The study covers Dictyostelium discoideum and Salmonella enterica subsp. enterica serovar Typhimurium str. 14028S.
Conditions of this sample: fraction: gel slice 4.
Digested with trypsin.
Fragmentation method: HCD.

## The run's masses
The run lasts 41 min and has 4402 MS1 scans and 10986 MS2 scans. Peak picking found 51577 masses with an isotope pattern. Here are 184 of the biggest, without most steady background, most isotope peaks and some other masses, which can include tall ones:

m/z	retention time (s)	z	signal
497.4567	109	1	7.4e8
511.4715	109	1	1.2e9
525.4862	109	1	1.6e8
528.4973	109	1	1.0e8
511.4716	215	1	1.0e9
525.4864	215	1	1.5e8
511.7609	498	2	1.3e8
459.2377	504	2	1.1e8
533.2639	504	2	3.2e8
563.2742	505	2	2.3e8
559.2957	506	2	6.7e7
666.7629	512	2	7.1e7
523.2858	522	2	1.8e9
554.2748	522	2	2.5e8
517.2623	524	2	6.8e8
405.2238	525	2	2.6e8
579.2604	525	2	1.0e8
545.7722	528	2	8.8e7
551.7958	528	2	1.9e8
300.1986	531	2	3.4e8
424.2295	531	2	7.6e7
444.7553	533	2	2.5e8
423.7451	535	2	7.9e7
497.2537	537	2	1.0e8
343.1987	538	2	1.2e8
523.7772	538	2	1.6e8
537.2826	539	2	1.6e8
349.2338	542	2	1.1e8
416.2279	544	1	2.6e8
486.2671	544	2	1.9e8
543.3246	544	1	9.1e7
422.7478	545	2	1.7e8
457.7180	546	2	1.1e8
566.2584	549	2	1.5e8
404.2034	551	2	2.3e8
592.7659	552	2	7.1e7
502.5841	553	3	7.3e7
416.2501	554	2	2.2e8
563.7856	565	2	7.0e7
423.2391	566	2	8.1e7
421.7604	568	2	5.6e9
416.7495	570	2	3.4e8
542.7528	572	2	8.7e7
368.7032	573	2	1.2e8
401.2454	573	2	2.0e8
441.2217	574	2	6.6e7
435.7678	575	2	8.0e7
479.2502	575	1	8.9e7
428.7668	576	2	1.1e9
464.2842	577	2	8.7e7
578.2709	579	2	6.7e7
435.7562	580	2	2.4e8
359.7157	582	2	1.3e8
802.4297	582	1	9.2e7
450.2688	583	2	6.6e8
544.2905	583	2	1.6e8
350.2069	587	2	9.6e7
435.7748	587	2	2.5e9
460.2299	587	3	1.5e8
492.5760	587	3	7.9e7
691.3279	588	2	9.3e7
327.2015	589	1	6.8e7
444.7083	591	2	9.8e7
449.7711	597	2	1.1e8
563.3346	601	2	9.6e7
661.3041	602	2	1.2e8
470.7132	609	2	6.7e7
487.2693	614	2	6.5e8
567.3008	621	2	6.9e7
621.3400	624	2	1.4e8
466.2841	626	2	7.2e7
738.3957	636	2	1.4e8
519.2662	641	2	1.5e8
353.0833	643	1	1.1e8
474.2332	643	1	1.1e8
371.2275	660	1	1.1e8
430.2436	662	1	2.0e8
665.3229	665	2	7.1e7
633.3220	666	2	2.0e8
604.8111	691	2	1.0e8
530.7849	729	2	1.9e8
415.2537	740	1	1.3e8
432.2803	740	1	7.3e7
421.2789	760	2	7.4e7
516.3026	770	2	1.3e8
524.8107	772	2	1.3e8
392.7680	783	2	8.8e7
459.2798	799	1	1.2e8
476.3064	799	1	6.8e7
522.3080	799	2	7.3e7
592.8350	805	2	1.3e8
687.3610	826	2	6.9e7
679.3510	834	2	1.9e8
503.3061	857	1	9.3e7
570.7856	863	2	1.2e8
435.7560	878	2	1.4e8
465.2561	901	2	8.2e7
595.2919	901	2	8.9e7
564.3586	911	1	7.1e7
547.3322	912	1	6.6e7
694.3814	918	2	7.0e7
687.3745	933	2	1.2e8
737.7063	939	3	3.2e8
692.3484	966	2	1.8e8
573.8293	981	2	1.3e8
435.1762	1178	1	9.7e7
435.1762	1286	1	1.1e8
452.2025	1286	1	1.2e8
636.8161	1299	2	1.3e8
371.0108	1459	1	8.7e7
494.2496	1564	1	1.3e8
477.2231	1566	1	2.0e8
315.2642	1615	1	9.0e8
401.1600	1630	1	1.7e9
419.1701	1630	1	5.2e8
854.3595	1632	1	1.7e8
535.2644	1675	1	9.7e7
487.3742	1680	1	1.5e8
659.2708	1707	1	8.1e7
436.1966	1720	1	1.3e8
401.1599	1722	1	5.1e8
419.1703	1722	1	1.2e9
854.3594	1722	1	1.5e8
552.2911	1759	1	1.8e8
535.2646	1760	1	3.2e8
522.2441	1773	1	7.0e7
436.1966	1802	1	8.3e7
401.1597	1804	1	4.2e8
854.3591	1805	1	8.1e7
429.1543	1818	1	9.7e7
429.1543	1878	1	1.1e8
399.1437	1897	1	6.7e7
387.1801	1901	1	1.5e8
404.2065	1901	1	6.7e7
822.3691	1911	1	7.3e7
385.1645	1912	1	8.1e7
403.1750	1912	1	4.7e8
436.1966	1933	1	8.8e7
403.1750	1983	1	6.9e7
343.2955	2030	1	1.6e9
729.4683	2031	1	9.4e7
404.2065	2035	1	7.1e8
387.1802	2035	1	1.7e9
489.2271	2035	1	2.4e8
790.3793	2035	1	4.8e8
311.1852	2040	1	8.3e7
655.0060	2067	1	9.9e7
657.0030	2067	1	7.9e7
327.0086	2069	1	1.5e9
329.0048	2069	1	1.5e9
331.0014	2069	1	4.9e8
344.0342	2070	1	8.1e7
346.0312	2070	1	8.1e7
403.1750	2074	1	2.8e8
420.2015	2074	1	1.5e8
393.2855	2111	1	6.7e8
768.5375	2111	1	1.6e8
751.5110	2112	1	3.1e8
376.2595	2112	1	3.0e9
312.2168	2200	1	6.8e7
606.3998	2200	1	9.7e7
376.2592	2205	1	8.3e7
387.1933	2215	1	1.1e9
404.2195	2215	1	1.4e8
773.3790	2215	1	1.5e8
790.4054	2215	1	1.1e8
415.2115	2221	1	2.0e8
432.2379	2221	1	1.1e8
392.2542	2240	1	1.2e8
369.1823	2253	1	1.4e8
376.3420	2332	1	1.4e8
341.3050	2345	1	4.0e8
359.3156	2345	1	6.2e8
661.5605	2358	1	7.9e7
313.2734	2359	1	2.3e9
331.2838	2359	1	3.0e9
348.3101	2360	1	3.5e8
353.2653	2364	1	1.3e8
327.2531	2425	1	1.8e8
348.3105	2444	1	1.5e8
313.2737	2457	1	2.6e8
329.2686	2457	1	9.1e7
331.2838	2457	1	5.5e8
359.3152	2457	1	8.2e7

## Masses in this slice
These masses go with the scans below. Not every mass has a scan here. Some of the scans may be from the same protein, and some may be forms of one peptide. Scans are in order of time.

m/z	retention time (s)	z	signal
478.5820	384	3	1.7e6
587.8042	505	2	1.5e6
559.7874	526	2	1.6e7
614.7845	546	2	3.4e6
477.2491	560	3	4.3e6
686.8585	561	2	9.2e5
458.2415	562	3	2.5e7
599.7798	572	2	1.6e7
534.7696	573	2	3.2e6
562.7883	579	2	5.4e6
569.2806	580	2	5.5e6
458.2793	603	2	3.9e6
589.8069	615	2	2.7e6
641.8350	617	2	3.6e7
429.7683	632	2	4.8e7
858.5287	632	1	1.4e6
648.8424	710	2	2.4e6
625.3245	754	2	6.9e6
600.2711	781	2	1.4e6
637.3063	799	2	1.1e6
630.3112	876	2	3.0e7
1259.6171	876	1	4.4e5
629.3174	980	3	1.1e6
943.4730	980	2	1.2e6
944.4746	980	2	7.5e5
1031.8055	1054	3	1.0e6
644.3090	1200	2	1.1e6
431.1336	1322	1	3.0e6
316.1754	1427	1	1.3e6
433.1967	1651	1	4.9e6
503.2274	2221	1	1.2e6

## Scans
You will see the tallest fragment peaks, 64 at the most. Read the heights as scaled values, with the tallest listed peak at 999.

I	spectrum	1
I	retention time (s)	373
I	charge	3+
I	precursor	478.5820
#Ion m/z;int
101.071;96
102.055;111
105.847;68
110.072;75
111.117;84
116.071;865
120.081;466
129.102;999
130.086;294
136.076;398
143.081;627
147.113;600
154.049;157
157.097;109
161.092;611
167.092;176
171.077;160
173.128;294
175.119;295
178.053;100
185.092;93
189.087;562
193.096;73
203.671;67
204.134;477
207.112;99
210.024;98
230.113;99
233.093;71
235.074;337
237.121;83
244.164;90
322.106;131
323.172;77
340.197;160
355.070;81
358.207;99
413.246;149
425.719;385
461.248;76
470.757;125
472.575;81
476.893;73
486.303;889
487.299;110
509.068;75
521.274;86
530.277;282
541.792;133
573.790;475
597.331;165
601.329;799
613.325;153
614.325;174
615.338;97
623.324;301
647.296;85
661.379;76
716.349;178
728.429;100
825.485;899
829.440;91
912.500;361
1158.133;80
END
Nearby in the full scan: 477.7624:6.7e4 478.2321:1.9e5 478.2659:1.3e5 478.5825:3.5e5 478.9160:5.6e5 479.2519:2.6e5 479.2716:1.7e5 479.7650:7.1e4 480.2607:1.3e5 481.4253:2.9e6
Best candidate: STVSM(ox)SPLEPNKK
Certainty: high
What each peak is: y1 147.113, y4 486.303, y5 615.338, y6 728.429, y7 825.485, y7++ 413.246, y8 912.500, y9++ 530.277, y10++ 573.790, y11++ 623.324, b2 189.087, y1-H2O 129.102, y1-NH3 130.086, y5-H2O 597.331, y9-H2O++ 521.274, y10-CH4SO++ 541.792, y11-H2O++ 614.325, b2-H2O 171.077, a2 161.092, parent-H2O+++ 472.575, SM(ox)S internal 322.106, PNK internal 340.197, immonium E 102.055

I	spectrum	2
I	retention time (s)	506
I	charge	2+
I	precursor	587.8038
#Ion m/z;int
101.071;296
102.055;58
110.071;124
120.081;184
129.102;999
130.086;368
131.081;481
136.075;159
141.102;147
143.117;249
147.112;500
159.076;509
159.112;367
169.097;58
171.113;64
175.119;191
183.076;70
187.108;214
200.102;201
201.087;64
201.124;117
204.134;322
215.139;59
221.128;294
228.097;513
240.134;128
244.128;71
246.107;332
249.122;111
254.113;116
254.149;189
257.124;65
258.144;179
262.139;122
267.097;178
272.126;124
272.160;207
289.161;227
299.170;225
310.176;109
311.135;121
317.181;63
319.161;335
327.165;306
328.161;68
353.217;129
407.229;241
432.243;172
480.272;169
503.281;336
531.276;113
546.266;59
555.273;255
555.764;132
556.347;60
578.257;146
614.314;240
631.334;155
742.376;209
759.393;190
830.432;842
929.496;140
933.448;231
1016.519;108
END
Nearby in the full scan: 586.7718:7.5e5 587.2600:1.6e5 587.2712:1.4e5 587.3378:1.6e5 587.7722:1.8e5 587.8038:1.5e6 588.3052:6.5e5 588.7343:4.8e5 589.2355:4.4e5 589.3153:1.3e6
Best candidate: SASVAQQALD(cam)K
Certainty: low
What each peak is: y1 147.112, y2 319.161, y3 432.243, y4 503.281, y5 631.334, y6 759.393, y7 830.432, y8 929.496, y9 1016.519, b2 159.076, b3 246.107, y1-H2O 129.102, y1-NH3 130.086, y5-NH3 614.314, y6-NH3 742.376, b3-H2O 228.097, b4-H2O 327.165, a2 131.081, VA-CO internal 143.117, SV-CO internal 159.112, SV-H2O internal 169.097, VA internal 171.113, SV internal 187.108, AQ internal 200.102, ASV-H2O internal 240.134, QQ internal 257.124, ASV internal 258.144, VAQ internal 299.170, AQQ internal 328.161, immonium Q 101.071

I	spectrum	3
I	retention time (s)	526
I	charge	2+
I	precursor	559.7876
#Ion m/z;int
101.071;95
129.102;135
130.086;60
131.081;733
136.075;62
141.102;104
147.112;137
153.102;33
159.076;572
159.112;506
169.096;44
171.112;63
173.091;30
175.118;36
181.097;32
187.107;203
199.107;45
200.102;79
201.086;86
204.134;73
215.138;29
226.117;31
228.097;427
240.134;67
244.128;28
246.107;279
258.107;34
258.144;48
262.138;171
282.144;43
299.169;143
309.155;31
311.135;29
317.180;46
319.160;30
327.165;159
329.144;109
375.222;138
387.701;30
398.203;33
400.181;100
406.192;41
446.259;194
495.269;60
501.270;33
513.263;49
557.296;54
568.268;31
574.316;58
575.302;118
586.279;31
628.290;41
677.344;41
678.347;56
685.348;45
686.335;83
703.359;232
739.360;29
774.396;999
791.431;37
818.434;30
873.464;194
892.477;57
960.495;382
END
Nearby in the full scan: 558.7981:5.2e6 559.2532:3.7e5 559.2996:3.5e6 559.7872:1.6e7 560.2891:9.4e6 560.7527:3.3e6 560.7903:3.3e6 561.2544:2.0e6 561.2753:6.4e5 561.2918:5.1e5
Best candidate: SASVAQQ(deam)ALDK
Certainty: medium
Alternative assignments: SASVAQ(deam)QALDK (very low)
Localization is not certain.
What each peak is under the best match: y1 147.112, y2 262.138, y3 375.222, y4 446.259, y5 575.302, y6 703.359, y7 774.396, y7++ 387.701, y8 873.464, y9 960.495, b2 159.076, b3 246.107, y1-H2O 129.102, y1-NH3 130.086, y2-H2O 244.128, y5-H2O 557.296, y6-H2O 685.348, y6-NH3 686.335, b3-H2O 228.097, b4-H2O 327.165, b5-H2O 398.203, a2 131.081, SV-CO internal 159.112, SV-H2O internal 169.096, VA internal 171.112, Q(deam)A-CO internal 173.091, SV internal 187.107, AQ internal 200.102, Q(deam)A internal 201.086, ASV-H2O internal 240.134, QQ(deam) internal 258.107, ASV internal 258.144, VAQ internal 299.169, AQQ(deam) internal 329.144, AQQ(deam)A internal 400.181, immonium Q 101.071

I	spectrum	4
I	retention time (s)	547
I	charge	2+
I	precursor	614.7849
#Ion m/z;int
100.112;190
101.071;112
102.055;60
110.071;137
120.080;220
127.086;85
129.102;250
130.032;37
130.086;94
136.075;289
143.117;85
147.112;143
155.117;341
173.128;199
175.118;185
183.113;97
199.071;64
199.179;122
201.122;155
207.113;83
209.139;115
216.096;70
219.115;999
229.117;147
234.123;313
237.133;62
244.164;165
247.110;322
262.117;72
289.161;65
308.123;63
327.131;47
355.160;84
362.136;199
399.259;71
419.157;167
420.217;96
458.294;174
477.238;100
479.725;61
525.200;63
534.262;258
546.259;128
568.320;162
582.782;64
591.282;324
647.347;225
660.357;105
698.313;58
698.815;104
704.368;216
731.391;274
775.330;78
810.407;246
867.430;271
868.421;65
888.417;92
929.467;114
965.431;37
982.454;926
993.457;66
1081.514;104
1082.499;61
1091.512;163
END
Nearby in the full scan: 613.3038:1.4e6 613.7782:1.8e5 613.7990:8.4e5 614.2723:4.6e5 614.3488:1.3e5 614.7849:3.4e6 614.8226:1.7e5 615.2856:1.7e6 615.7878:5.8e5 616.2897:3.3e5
Best candidate: no confident match

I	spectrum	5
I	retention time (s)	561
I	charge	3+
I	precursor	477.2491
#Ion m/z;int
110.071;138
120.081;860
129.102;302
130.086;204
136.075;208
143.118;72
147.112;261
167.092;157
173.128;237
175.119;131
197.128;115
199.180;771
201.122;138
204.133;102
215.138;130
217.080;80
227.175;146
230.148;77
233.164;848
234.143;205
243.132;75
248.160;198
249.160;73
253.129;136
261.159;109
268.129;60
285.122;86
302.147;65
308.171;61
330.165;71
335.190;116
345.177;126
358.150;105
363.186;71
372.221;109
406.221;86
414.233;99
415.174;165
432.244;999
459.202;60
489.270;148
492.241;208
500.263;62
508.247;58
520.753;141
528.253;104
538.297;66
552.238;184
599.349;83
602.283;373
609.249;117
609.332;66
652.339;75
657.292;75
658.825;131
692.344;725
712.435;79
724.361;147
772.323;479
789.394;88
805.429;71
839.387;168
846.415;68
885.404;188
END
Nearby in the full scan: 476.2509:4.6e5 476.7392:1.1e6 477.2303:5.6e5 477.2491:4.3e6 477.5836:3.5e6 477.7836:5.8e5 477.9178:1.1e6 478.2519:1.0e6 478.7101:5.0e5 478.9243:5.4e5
Best candidate: IIYGH(cam)LEDPSTK
Certainty: very low
Alternative assignments: IIYGHLED(cam)PSTK (very low); IIYGHLE(cam)DPSTK (very low)
Localization is not certain.
What each peak is under the best match: y1 147.112, y2 248.160, y3 335.190, y4 432.244, y7 789.394, y8++ 492.241, y9++ 520.753, y10++ 602.283, y11++ 658.825, b2 227.175, y1-H2O 129.102, y1-NH3 130.086, y2-H2O 230.148, y4-H2O 414.233, a2 199.180, YGH(cam) internal 415.174, IYGH(cam) internal 528.253, H(cam)LED internal 552.238, immonium H 110.071, immonium Y 136.075

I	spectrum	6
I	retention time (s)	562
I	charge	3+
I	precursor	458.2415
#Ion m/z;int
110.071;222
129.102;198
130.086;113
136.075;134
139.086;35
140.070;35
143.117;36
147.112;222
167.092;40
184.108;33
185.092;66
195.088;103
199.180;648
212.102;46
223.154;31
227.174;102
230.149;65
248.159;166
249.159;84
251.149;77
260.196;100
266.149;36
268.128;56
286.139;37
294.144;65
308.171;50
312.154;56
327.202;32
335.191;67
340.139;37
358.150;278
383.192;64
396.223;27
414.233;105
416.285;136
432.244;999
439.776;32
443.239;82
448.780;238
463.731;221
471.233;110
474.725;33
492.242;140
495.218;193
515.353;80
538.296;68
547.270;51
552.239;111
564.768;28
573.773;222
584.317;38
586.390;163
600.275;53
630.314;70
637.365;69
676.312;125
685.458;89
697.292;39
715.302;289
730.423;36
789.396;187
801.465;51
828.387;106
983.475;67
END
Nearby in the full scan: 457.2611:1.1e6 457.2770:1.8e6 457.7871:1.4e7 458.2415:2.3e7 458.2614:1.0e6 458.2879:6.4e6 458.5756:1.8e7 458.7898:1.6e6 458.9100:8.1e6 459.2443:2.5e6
Best candidate: IIYGHLEDPSTK
Certainty: high
What each peak is: y1 147.112, y2 248.159, y3 335.191, y4 432.244, y5 547.270, y6 676.312, y7 789.396, y8++ 463.731, y9 983.475, y9++ 492.242, y10++ 573.773, y11++ 630.314, b2 227.174, b5 584.317, b8++ 471.233, y1-H2O 129.102, y1-NH3 130.086, y2-H2O 230.149, y4-H2O 414.233, y10-H2O++ 564.768, a2 199.180, GH-CO internal 167.092, PS internal 185.092, GH internal 195.088, HL-CO internal 223.154, HL internal 251.149, PST-H2O internal 268.128, PST internal 286.139, GHL internal 308.171, YGH internal 358.150, HLED internal 495.218, immonium H 110.071, immonium Y 136.075

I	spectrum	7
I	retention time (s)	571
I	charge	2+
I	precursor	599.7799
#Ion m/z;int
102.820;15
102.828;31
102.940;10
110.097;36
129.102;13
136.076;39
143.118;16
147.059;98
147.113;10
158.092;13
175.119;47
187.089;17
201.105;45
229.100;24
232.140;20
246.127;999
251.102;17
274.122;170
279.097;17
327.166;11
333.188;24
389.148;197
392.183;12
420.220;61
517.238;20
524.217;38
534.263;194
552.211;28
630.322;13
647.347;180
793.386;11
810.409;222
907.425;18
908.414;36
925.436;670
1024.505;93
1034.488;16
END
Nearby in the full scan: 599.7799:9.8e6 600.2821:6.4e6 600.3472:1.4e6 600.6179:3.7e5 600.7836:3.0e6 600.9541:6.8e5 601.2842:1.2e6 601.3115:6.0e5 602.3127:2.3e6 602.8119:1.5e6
Best candidate: (carb)-MVDYLNSTGR
Certainty: fairly high
What each peak is: y1 175.119, y2 232.140, y3 333.188, y4 420.220, y5 534.263, y6 647.347, y7 810.409, y8 925.436, y9 1024.505, b2 274.122, b3 389.148, b4 552.211, y1-NH3 158.092, y5-NH3 517.238, y6-NH3 630.322, y7-NH3 793.386, y8-H2O 907.425, y8-NH3 908.414, a1 147.059, a2 246.127, a4 524.217, DY-CO internal 251.102, DY internal 279.097, DYL internal 392.183, immonium Y 136.076

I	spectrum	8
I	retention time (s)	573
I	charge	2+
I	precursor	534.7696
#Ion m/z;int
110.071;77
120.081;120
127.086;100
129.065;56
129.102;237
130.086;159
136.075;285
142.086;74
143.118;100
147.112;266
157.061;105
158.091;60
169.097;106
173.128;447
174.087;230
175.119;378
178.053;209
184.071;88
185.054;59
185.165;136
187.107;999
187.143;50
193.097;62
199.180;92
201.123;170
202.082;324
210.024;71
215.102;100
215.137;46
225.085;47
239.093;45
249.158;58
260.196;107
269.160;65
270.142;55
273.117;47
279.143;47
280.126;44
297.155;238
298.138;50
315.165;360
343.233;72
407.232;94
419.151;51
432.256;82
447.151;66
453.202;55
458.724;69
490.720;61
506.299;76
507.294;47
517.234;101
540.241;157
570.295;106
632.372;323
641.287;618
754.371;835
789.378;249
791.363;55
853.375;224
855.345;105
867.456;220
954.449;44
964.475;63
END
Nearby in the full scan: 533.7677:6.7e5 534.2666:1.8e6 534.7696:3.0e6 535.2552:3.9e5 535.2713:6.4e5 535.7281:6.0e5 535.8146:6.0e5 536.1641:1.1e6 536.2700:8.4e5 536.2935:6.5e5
Best candidate: NSIITSYN(deam)R
Certainty: high
What each peak is: y1 175.119, y4 540.241, y5 641.287, y6 754.371, y7 867.456, b2 202.082, b3 315.165, y1-NH3 158.091, y2-NH3 273.117, b2-H2O 184.071, b2-NH3 185.054, b3-H2O 297.155, b3-NH3 298.138, a2 174.087, immonium Y 136.075

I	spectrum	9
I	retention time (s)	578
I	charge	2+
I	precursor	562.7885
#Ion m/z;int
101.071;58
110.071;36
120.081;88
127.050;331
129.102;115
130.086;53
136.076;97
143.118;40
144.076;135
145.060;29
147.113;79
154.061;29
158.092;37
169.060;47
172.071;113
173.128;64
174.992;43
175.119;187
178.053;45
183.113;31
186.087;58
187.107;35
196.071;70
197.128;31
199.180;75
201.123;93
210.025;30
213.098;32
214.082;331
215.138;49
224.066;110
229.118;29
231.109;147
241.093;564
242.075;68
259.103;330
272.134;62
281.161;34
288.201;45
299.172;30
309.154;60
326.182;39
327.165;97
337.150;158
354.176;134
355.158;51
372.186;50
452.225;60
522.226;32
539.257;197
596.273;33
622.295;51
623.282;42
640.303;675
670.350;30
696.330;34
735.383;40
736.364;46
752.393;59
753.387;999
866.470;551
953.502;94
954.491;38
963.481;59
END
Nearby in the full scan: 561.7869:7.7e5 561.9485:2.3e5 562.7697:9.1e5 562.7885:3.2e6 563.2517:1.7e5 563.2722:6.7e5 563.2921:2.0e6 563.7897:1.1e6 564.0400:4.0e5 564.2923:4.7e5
Best candidate: (cam)-NSIITSYNR
Certainty: fairly high
What each peak is: y1 175.119, y3 452.225, y4 539.257, y5 640.303, y6 753.387, y7 866.470, y8 953.502, b1 172.071, b2 259.103, b3 372.186, y1-NH3 158.092, y2-NH3 272.134, y4-NH3 522.226, y5-H2O 622.295, y5-NH3 623.282, y6-H2O 735.383, y6-NH3 736.364, b2-H2O 241.093, b2-NH3 242.075, b3-H2O 354.176, b3-NH3 355.158, a1 144.076, a2 231.109, SI-CO internal 173.128, SI-H2O internal 183.113, IT-H2O internal 197.128, SI internal 201.123, IT internal 215.138, immonium Y 136.076

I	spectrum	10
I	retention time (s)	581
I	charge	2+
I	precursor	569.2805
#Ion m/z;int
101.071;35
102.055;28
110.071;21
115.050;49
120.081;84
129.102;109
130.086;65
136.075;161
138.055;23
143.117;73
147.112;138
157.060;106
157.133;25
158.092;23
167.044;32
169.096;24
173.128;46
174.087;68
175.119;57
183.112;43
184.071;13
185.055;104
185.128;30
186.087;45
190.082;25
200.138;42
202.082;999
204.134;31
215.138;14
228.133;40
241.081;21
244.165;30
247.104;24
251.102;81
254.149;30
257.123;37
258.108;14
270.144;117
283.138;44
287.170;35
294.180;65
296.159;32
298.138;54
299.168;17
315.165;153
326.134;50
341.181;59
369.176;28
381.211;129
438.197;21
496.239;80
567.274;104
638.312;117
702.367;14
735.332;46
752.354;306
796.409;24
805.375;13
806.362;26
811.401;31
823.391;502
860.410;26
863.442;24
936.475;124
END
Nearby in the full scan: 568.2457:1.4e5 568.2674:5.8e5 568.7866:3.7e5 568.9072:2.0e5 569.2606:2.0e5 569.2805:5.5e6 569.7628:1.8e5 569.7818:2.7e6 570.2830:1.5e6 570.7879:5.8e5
Best candidate: SNIANAAN(deam)SFK
Certainty: high
What each peak is: y1 147.112, y2 294.180, y3 381.211, y4 496.239, y5 567.274, y6 638.312, y7 752.354, y8 823.391, y9 936.475, b2 202.082, b3 315.165, y1-H2O 129.102, y1-NH3 130.086, y7-NH3 735.332, y8-H2O 805.375, y8-NH3 806.362, b2-H2O 184.071, b2-NH3 185.055, b3-NH3 298.138, b4-NH3 369.176, a2 174.087, a3 287.170, IA-CO internal 157.133, AN-CO internal 158.092, IA internal 185.128, AN internal 186.087, NI-CO internal 200.138, NI internal 228.133, ANA internal 257.123, AAN(deam) internal 258.108, NIA internal 299.168, immonium F 120.081

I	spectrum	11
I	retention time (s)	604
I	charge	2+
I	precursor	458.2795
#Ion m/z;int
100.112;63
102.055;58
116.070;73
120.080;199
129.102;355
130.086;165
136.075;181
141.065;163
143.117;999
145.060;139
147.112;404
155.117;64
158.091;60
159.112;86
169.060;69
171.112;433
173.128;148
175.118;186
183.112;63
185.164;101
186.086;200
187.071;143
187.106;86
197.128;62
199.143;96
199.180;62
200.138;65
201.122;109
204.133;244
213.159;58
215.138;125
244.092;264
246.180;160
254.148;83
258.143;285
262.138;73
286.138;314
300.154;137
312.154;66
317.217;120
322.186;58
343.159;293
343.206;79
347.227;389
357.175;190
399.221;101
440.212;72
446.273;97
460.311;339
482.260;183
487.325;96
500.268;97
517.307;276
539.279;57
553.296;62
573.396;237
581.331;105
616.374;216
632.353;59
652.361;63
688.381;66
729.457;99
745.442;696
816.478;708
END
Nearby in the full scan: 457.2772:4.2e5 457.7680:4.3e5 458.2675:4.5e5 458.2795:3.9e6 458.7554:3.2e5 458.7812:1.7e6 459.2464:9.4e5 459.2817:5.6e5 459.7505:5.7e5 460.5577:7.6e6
Best candidate: VAD(cam)ILTVK
Certainty: fairly high
What each peak is: y1 147.112, y2 246.180, y3 347.227, y4 460.311, y5 573.396, y6 745.442, y7 816.478, b2 171.112, b3 343.159, y1-H2O 129.102, y1-NH3 130.086, b6-H2O 652.361, a2 143.117, TV-CO internal 173.128, TV-H2O internal 183.112, LT-H2O internal 197.128, TV internal 201.122, LT internal 215.138, AD(cam) internal 244.092, D(cam)I-CO internal 258.143, D(cam)I internal 286.138, AD(cam)I internal 357.175, D(cam)IL internal 399.221, D(cam)ILT internal 500.268

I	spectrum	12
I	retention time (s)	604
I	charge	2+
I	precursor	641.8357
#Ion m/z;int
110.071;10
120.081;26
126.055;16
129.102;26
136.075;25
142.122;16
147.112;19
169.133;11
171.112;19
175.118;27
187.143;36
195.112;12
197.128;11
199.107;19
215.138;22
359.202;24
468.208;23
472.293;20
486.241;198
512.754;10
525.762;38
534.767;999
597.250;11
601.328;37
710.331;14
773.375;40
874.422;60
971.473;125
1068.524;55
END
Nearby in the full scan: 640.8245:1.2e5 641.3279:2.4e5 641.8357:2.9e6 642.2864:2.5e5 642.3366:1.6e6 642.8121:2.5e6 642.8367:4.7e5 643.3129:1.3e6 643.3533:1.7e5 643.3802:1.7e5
Best candidate: LTPPTGDELPSR
Certainty: high
What each peak is: y1 175.118, y3 359.202, y5 601.328, y7 773.375, y8 874.422, y9 971.473, y9++ 486.241, y10 1068.524, y10++ 534.767, b2 215.138, y10-H2O++ 525.762, b2-H2O 197.128, a2 187.143, TP-CO internal 171.112, PP internal 195.112, TP internal 199.107, PPTGD internal 468.208, PPTGDE internal 597.250

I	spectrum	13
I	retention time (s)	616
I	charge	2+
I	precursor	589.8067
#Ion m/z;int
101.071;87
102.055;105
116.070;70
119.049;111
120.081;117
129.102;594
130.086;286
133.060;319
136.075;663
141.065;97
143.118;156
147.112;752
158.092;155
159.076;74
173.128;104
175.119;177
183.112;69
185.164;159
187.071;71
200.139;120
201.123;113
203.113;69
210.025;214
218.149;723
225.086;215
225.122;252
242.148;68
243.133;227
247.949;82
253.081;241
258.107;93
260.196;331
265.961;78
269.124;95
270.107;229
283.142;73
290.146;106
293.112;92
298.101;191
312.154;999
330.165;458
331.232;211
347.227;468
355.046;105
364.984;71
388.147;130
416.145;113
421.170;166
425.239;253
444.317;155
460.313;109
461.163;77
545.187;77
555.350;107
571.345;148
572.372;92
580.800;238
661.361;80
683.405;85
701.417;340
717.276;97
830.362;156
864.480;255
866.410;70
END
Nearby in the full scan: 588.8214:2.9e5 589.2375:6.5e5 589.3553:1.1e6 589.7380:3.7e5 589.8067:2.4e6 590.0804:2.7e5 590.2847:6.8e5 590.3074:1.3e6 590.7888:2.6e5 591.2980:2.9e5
Best candidate: no peptide assigned

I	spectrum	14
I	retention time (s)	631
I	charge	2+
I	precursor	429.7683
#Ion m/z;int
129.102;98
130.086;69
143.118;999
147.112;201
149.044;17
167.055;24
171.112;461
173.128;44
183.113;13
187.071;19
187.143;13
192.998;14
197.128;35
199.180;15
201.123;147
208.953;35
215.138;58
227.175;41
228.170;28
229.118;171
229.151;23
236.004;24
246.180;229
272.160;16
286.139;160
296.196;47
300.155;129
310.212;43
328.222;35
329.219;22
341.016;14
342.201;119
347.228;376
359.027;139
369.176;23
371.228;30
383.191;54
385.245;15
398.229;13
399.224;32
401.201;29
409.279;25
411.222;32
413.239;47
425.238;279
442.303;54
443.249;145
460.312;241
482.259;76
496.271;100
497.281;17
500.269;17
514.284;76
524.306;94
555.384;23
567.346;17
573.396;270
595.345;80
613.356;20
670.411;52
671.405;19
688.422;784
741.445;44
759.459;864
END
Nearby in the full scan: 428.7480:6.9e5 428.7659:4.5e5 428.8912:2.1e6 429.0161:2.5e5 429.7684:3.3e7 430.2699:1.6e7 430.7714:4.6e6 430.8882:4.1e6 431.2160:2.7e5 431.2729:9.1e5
Relative to scan 11, the neutral mass is about 57.02 Da lighter. Shared peaks include scan 11's b2, y1, y2, y3, y4 and y5. Shifted by that mass: scan 11's b3 to 286.139, y6 to 688.422, y7 to 759.459.
Best candidate: VADILTVK
Certainty: high
What each peak is: y1 147.112, y2 246.180, y3 347.228, y4 460.312, y5 573.396, y6 688.422, y7 759.459, b2 171.112, b3 286.139, b4 399.224, b6 613.356, y1-H2O 129.102, y1-NH3 130.086, y2-H2O 228.170, y2-NH3 229.151, y3-H2O 329.219, y4-H2O 442.303, y5-H2O 555.384, y6-H2O 670.411, y7-H2O 741.445, y7-H2O++ 371.228, b6-H2O 595.345, a2 143.118, TV-CO internal 173.128, TV-H2O internal 183.113, AD internal 187.071, LT-CO internal 187.143, LT-H2O internal 197.128, IL-CO internal 199.180, TV internal 201.123, LT internal 215.138, IL internal 227.175, DI internal 229.118, ADI internal 300.155, ILT-H2O internal 310.212, ILT internal 328.222, DIL internal 342.201, ADIL internal 413.239, DILT internal 443.249

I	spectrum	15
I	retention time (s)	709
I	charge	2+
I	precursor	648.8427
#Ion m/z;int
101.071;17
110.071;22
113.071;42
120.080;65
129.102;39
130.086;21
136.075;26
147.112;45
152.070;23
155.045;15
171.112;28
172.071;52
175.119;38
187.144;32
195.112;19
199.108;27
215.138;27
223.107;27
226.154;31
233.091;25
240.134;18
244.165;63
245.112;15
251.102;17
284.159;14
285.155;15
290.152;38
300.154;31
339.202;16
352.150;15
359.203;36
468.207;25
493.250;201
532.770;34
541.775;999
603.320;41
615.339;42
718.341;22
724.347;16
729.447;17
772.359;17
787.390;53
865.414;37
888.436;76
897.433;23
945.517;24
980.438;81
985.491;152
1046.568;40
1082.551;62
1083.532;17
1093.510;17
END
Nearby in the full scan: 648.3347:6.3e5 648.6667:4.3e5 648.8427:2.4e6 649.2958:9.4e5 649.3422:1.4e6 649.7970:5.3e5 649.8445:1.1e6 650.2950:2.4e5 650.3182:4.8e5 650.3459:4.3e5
Compared with scan 12, this peptide measures about 14.01 Da heavier. Shared peaks include that scan's b2, y1 and y3. Moved by the same mass, divided by the ion's charge: that scan's y5 to 615.339, y7 to 787.390, y8 to 888.436, y9 to 985.491, y9++ to 493.250.
Best candidate: LTPPTGDE(me)LPSR
Certainty: fairly high
What each peak is: y1 175.119, y3 359.203, y5 615.339, y7 787.390, y8 888.436, y9 985.491, y9++ 493.250, y10 1082.551, y10++ 541.775, b2 215.138, y10-H2O++ 532.770, a2 187.144, TP-CO internal 171.112, PP internal 195.112, TP internal 199.108, PPTGD internal 468.207

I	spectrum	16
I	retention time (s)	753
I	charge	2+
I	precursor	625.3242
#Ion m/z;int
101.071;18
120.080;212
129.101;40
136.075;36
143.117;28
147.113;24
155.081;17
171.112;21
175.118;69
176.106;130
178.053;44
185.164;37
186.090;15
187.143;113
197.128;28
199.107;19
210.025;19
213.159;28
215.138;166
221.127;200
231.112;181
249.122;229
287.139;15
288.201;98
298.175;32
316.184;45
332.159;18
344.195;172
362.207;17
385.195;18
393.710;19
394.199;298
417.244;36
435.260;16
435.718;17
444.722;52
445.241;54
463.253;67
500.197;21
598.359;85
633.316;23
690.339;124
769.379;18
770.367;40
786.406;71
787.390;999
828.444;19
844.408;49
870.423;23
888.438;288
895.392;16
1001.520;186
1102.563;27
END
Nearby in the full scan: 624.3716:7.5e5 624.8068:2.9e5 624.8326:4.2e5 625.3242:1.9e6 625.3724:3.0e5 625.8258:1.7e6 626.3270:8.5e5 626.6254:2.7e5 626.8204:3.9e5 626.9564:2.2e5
Best candidate: FTITPGSEQ(deam)IR
Certainty: high
What each peak is: y1 175.118, y2 288.201, y3 417.244, y5 633.316, y6 690.339, y7 787.390, y7++ 394.199, y8 888.438, y8++ 444.722, y9 1001.520, y10 1102.563, b2 249.122, b3 362.207, b4 463.253, y7-H2O 769.379, y7-NH3 770.367, y7-H2O++ 385.195, y8-H2O 870.423, y8-H2O++ 435.718, b2-H2O 231.112, b3-H2O 344.195, b4-H2O 445.241, a2 221.127, a4 435.260, PG internal 155.081, TP-CO internal 171.112, TI-CO internal 187.143, TI-H2O internal 197.128, TP internal 199.107, TI internal 215.138, TIT-H2O internal 298.175, TIT internal 316.184, PGSEQ(deam) internal 500.197, immonium F 120.080

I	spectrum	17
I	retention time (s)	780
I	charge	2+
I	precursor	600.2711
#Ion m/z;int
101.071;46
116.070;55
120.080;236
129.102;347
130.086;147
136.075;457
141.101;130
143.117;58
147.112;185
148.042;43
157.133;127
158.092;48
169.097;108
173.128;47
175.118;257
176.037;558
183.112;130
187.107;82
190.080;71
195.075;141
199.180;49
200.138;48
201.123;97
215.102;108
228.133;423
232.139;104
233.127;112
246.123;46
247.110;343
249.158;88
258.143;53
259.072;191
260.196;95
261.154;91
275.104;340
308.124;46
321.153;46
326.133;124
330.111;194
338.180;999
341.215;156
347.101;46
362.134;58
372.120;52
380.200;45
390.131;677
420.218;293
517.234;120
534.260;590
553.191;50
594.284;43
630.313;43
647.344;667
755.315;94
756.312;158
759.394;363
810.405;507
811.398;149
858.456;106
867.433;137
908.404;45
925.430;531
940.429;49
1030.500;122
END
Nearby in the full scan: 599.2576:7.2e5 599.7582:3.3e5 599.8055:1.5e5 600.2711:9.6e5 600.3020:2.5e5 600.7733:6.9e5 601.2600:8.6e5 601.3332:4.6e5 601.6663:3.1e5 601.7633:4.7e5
Relative to scan 7, this peptide measures about 0.98 Da heavier. Shared peaks include that scan's y1, y2, y4, y5, y6, y7 and y8. Moved by the same mass: that scan's b2 to 275.104, b3 to 390.131, b4 to 553.191.
Best candidate: (fo)-M(ox)VDYLNSTGR
Certainty: fairly high
What each peak is: y1 175.118, y2 232.139, y4 420.218, y5 534.260, y6 647.344, y7 810.405, y8 925.430, b1 176.037, b2 275.104, b3 390.131, b4 553.191, y1-NH3 158.092, y5-NH3 517.234, y6-NH3 630.313, y8-NH3 908.404, b3-CH4SO 326.133, b3-H2O 372.120, a1 148.042, a2 247.110, a3 362.134, VD-CO internal 187.107, LN-CO internal 200.138, VD internal 215.102, LN internal 228.133, immonium Y 136.075

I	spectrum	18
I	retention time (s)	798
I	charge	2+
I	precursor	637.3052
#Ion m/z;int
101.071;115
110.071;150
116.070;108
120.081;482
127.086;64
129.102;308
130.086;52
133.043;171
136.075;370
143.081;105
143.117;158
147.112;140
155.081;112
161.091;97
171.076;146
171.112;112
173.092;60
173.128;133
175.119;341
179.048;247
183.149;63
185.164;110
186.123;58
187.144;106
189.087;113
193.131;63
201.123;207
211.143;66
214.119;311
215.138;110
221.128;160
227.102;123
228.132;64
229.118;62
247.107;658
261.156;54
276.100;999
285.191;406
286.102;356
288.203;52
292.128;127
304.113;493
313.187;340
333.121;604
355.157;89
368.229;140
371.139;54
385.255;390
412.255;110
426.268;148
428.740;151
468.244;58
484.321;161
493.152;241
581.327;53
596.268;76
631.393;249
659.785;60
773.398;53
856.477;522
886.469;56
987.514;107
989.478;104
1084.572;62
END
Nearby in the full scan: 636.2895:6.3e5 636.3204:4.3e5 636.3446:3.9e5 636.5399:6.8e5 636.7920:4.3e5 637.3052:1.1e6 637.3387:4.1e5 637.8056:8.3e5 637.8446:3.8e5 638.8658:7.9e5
Best candidate: VGGVVLANAC(cam)GPC(cam)
Certainty: high
What each peak is: y1 179.048, y2 276.100, y3 333.121, y4 493.152, b3 214.119, b4 313.187, b5 412.255, a2 129.102, a3 186.123, a4 285.191, immonium C(cam) 133.043

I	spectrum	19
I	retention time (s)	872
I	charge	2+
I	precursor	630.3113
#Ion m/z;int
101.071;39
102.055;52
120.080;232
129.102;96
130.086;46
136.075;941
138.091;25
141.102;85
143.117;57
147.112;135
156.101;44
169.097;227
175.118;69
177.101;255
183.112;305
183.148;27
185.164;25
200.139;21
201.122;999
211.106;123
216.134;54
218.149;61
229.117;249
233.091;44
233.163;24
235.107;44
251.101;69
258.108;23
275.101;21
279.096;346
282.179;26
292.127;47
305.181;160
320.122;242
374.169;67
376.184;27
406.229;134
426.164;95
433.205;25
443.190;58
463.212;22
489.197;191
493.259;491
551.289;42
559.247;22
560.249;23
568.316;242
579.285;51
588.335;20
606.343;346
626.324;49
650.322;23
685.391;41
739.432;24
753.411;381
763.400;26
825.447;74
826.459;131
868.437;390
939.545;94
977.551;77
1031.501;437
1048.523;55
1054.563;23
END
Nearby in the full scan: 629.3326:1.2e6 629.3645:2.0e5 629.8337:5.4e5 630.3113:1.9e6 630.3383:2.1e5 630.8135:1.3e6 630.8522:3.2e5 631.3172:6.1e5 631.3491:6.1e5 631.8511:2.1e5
Best candidate: EVYDFLSTSAK
Certainty: high
What each peak is: y1 147.112, y2 218.149, y3 305.181, y4 406.229, y5 493.259, y6 606.343, y7 753.411, y8 868.437, y9 1031.501, b2 229.117, y1-H2O 129.102, y1-NH3 130.086, y2-H2O 200.139, y6-H2O 588.335, b2-H2O 211.106, b3-H2O 374.169, b4-H2O 489.197, a1 102.055, a2 201.122, YD-CO internal 251.101, YD internal 279.096, DFL internal 376.184, YDF internal 426.164, immonium F 120.080, immonium Y 136.075

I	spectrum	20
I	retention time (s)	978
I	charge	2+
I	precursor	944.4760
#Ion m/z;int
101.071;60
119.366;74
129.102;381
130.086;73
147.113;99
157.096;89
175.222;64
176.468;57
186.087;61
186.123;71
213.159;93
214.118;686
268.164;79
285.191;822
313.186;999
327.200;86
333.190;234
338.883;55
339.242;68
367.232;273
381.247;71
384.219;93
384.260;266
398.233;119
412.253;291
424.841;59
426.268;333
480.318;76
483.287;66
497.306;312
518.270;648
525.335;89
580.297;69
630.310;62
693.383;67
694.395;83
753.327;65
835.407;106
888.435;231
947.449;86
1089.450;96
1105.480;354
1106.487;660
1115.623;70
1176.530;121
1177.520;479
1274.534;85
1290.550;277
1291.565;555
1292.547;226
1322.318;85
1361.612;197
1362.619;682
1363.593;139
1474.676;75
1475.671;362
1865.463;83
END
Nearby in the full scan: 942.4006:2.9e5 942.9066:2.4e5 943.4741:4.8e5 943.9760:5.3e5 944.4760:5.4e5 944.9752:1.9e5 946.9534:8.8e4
Best candidate: VGGVVLANAC(cam)GPC(cam)IGQWK isolated at M+2
Certainty: high
What each peak is: y1 147.113, y2 333.190, y4 518.270, y7 888.435, y9 1105.480, y10 1176.530, y11 1290.550, y12 1361.612, y13 1474.676, b2 157.096, b3 214.118, b4 313.186, b5 412.253, b6 525.335, y1-NH3 130.086, b8-NH3 693.383, a2 129.102, a3 186.123, a4 285.191, a5 384.260, AN internal 186.087, VL internal 213.159, immonium Q 101.071, y9 isotope 1106.487, y12 isotope 1362.619, y13 isotope 1475.671

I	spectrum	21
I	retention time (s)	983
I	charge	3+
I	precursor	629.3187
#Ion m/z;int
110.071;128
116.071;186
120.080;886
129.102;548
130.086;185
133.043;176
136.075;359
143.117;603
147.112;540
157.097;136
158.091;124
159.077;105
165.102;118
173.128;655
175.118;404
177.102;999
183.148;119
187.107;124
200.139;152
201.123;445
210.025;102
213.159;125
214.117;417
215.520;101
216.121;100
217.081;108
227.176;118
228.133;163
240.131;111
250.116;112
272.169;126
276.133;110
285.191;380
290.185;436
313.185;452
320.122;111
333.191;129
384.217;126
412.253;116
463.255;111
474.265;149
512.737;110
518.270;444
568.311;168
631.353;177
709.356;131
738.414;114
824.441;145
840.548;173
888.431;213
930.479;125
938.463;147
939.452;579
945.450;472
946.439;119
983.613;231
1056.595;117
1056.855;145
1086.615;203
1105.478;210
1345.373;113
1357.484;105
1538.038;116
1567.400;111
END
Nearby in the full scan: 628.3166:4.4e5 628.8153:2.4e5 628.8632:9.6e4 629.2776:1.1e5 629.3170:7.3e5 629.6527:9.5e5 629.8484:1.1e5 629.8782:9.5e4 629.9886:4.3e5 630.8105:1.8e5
Compared with scan 18, the neutral mass is about 612.34 Da heavier. Shared peaks include scan 18's b3, b4 and b5. Shifted by that mass: that scan's y2 to 888.431 (y7 here), y3 to 945.450 (y8 here), y4 to 1105.478 (y9 here).
Best candidate: VGGVVLANAC(cam)GPC(cam)IGQWK
Certainty: high
What each peak is: y1 147.112, y2 333.191, y4 518.270, y5 631.353, y7 888.431, y8 945.450, y9 1105.478, b2 157.097, b3 214.117, b4 313.185, b5 412.253, y1-NH3 130.086, a2 129.102, a4 285.191, immonium C(cam) 133.043

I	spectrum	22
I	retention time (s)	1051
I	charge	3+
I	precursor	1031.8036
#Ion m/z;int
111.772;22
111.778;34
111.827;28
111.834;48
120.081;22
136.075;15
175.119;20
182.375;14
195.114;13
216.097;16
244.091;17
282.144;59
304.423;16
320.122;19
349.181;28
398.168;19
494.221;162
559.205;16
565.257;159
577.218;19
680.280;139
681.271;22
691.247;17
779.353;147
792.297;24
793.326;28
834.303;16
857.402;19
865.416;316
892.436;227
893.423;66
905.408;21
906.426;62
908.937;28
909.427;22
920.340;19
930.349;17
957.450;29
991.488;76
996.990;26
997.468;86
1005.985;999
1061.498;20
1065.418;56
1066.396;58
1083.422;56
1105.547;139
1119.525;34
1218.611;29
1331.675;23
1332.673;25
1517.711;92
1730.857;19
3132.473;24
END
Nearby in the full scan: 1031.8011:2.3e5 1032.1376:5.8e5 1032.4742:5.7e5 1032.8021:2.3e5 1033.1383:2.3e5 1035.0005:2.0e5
Best candidate: GFDAGENTYQPPSPN(deam)GQNINVIVDSESSR
Certainty: medium
Alternative assignments: GFDAGENTYQPPSPNGQ(deam)NINVIVDSESSR (very low)
Localization is not certain.
What each peak is under the best match: y1 175.119, y3 349.181, y5 565.257, y6 680.280, y7 779.353, y8 892.436, y9 991.488, y10 1105.547, y11 1218.611, y12 1332.673, y16++ 865.416, y17++ 908.937, y18++ 957.450, y19++ 1005.985, b3 320.122, b6 577.218, b8 792.297, b10 1083.422, y19-H2O++ 996.990, y19-NH3++ 997.468, y20-NH3++ 1061.498, b6-H2O 559.205, b10-H2O 1065.418, b10-NH3 1066.396, NT internal 216.097, EN internal 244.091, PPS internal 282.144, PPSPN(deam) internal 494.221, immonium F 120.081, immonium Y 136.075

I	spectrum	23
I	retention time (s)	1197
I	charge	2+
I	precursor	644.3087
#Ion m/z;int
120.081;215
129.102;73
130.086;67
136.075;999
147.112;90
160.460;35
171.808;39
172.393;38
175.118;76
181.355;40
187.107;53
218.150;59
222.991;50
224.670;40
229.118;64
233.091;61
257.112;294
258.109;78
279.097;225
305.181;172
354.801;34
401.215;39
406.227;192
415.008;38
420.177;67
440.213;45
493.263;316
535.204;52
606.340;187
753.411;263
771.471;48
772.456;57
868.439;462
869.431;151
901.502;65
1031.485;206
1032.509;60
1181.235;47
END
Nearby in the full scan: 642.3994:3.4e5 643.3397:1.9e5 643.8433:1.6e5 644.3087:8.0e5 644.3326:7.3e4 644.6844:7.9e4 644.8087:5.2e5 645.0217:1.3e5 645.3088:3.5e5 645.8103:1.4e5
Relative to scan 19, the neutral mass is about 27.99 Da heavier. Shared peaks include scan 19's y2, y3, y4, y5, y6, y7, y8 and y9. Shifted by that mass: scan 19's b2 to 257.112.
Best candidate: (fo)-EVYDFLSTSAK
Certainty: fairly high
What each peak is: y1 147.112, y2 218.150, y3 305.181, y4 406.227, y5 493.263, y6 606.340, y7 753.411, y8 868.439, y9 1031.485, b2 257.112, b3 420.177, b4 535.204, y1-H2O 129.102, y1-NH3 130.086, a2 229.118, YD internal 279.097, immonium F 120.081, immonium Y 136.075

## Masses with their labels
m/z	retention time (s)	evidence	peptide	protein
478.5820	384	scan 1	STVSM(ox)SPLEPNKK	aco2
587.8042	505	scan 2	SASVAQQALD(cam)K (uncertain)	aco2, if the peptide is right
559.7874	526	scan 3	SASVAQQ(deam)ALDK (site uncertain)	aco2
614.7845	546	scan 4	unassigned	-
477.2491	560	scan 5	IIYGH(cam)LEDPSTK (only a guess)	aco2, if the peptide is right
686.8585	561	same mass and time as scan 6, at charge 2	IIYGHLEDPSTK	aco2
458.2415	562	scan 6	IIYGHLEDPSTK	aco2
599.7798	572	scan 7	(carb)-MVDYLNSTGR	aco2
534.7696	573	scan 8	NSIITSYN(deam)R	aco2
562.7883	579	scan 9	(cam)-NSIITSYNR	aco2
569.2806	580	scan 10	SNIANAAN(deam)SFK	aco2
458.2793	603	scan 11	VAD(cam)ILTVK	aco2
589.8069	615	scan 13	unassigned	-
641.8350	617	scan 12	LTPPTGDELPSR	aco2
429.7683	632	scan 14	VADILTVK	aco2
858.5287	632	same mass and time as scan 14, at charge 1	VADILTVK	aco2
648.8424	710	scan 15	LTPPTGDE(me)LPSR	aco2
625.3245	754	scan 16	FTITPGSEQ(deam)IR	aco2
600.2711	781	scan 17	(fo)-M(ox)VDYLNSTGR	aco2
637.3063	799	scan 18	VGGVVLANAC(cam)GPC(cam)	aco2
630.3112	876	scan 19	EVYDFLSTSAK	aco2
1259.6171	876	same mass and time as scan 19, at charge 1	EVYDFLSTSAK	aco2
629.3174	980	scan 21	VGGVVLANAC(cam)GPC(cam)IGQWK	aco2
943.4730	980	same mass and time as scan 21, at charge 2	VGGVVLANAC(cam)GPC(cam)IGQWK	aco2
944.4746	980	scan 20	VGGVVLANAC(cam)GPC(cam)IGQWK isolated at M+2	aco2
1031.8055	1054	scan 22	GFDAGENTYQPPSPN(deam)GQNINVIVDSESSR (site uncertain)	aco2
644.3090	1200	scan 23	(fo)-EVYDFLSTSAK	aco2
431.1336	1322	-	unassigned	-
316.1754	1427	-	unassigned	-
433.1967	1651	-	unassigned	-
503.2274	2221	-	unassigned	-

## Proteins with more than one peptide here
- Scans 1, 3, 6, 7, 8, 9, 10, 11, 12, 14, 15, 16, 17, 18, 19, 20, 21, 22 and 23: 13 peptides of Probable aconitate hydratase, mitochondrial (aco2, Q54XS2). These scans cover residues 18-30, 57-68, 136-146, 238-245, 290-310, 383-393, 401-411, 426-443, 453-461 and 511-551 of its 771 residues. Scans 2 and 5 may belong here too.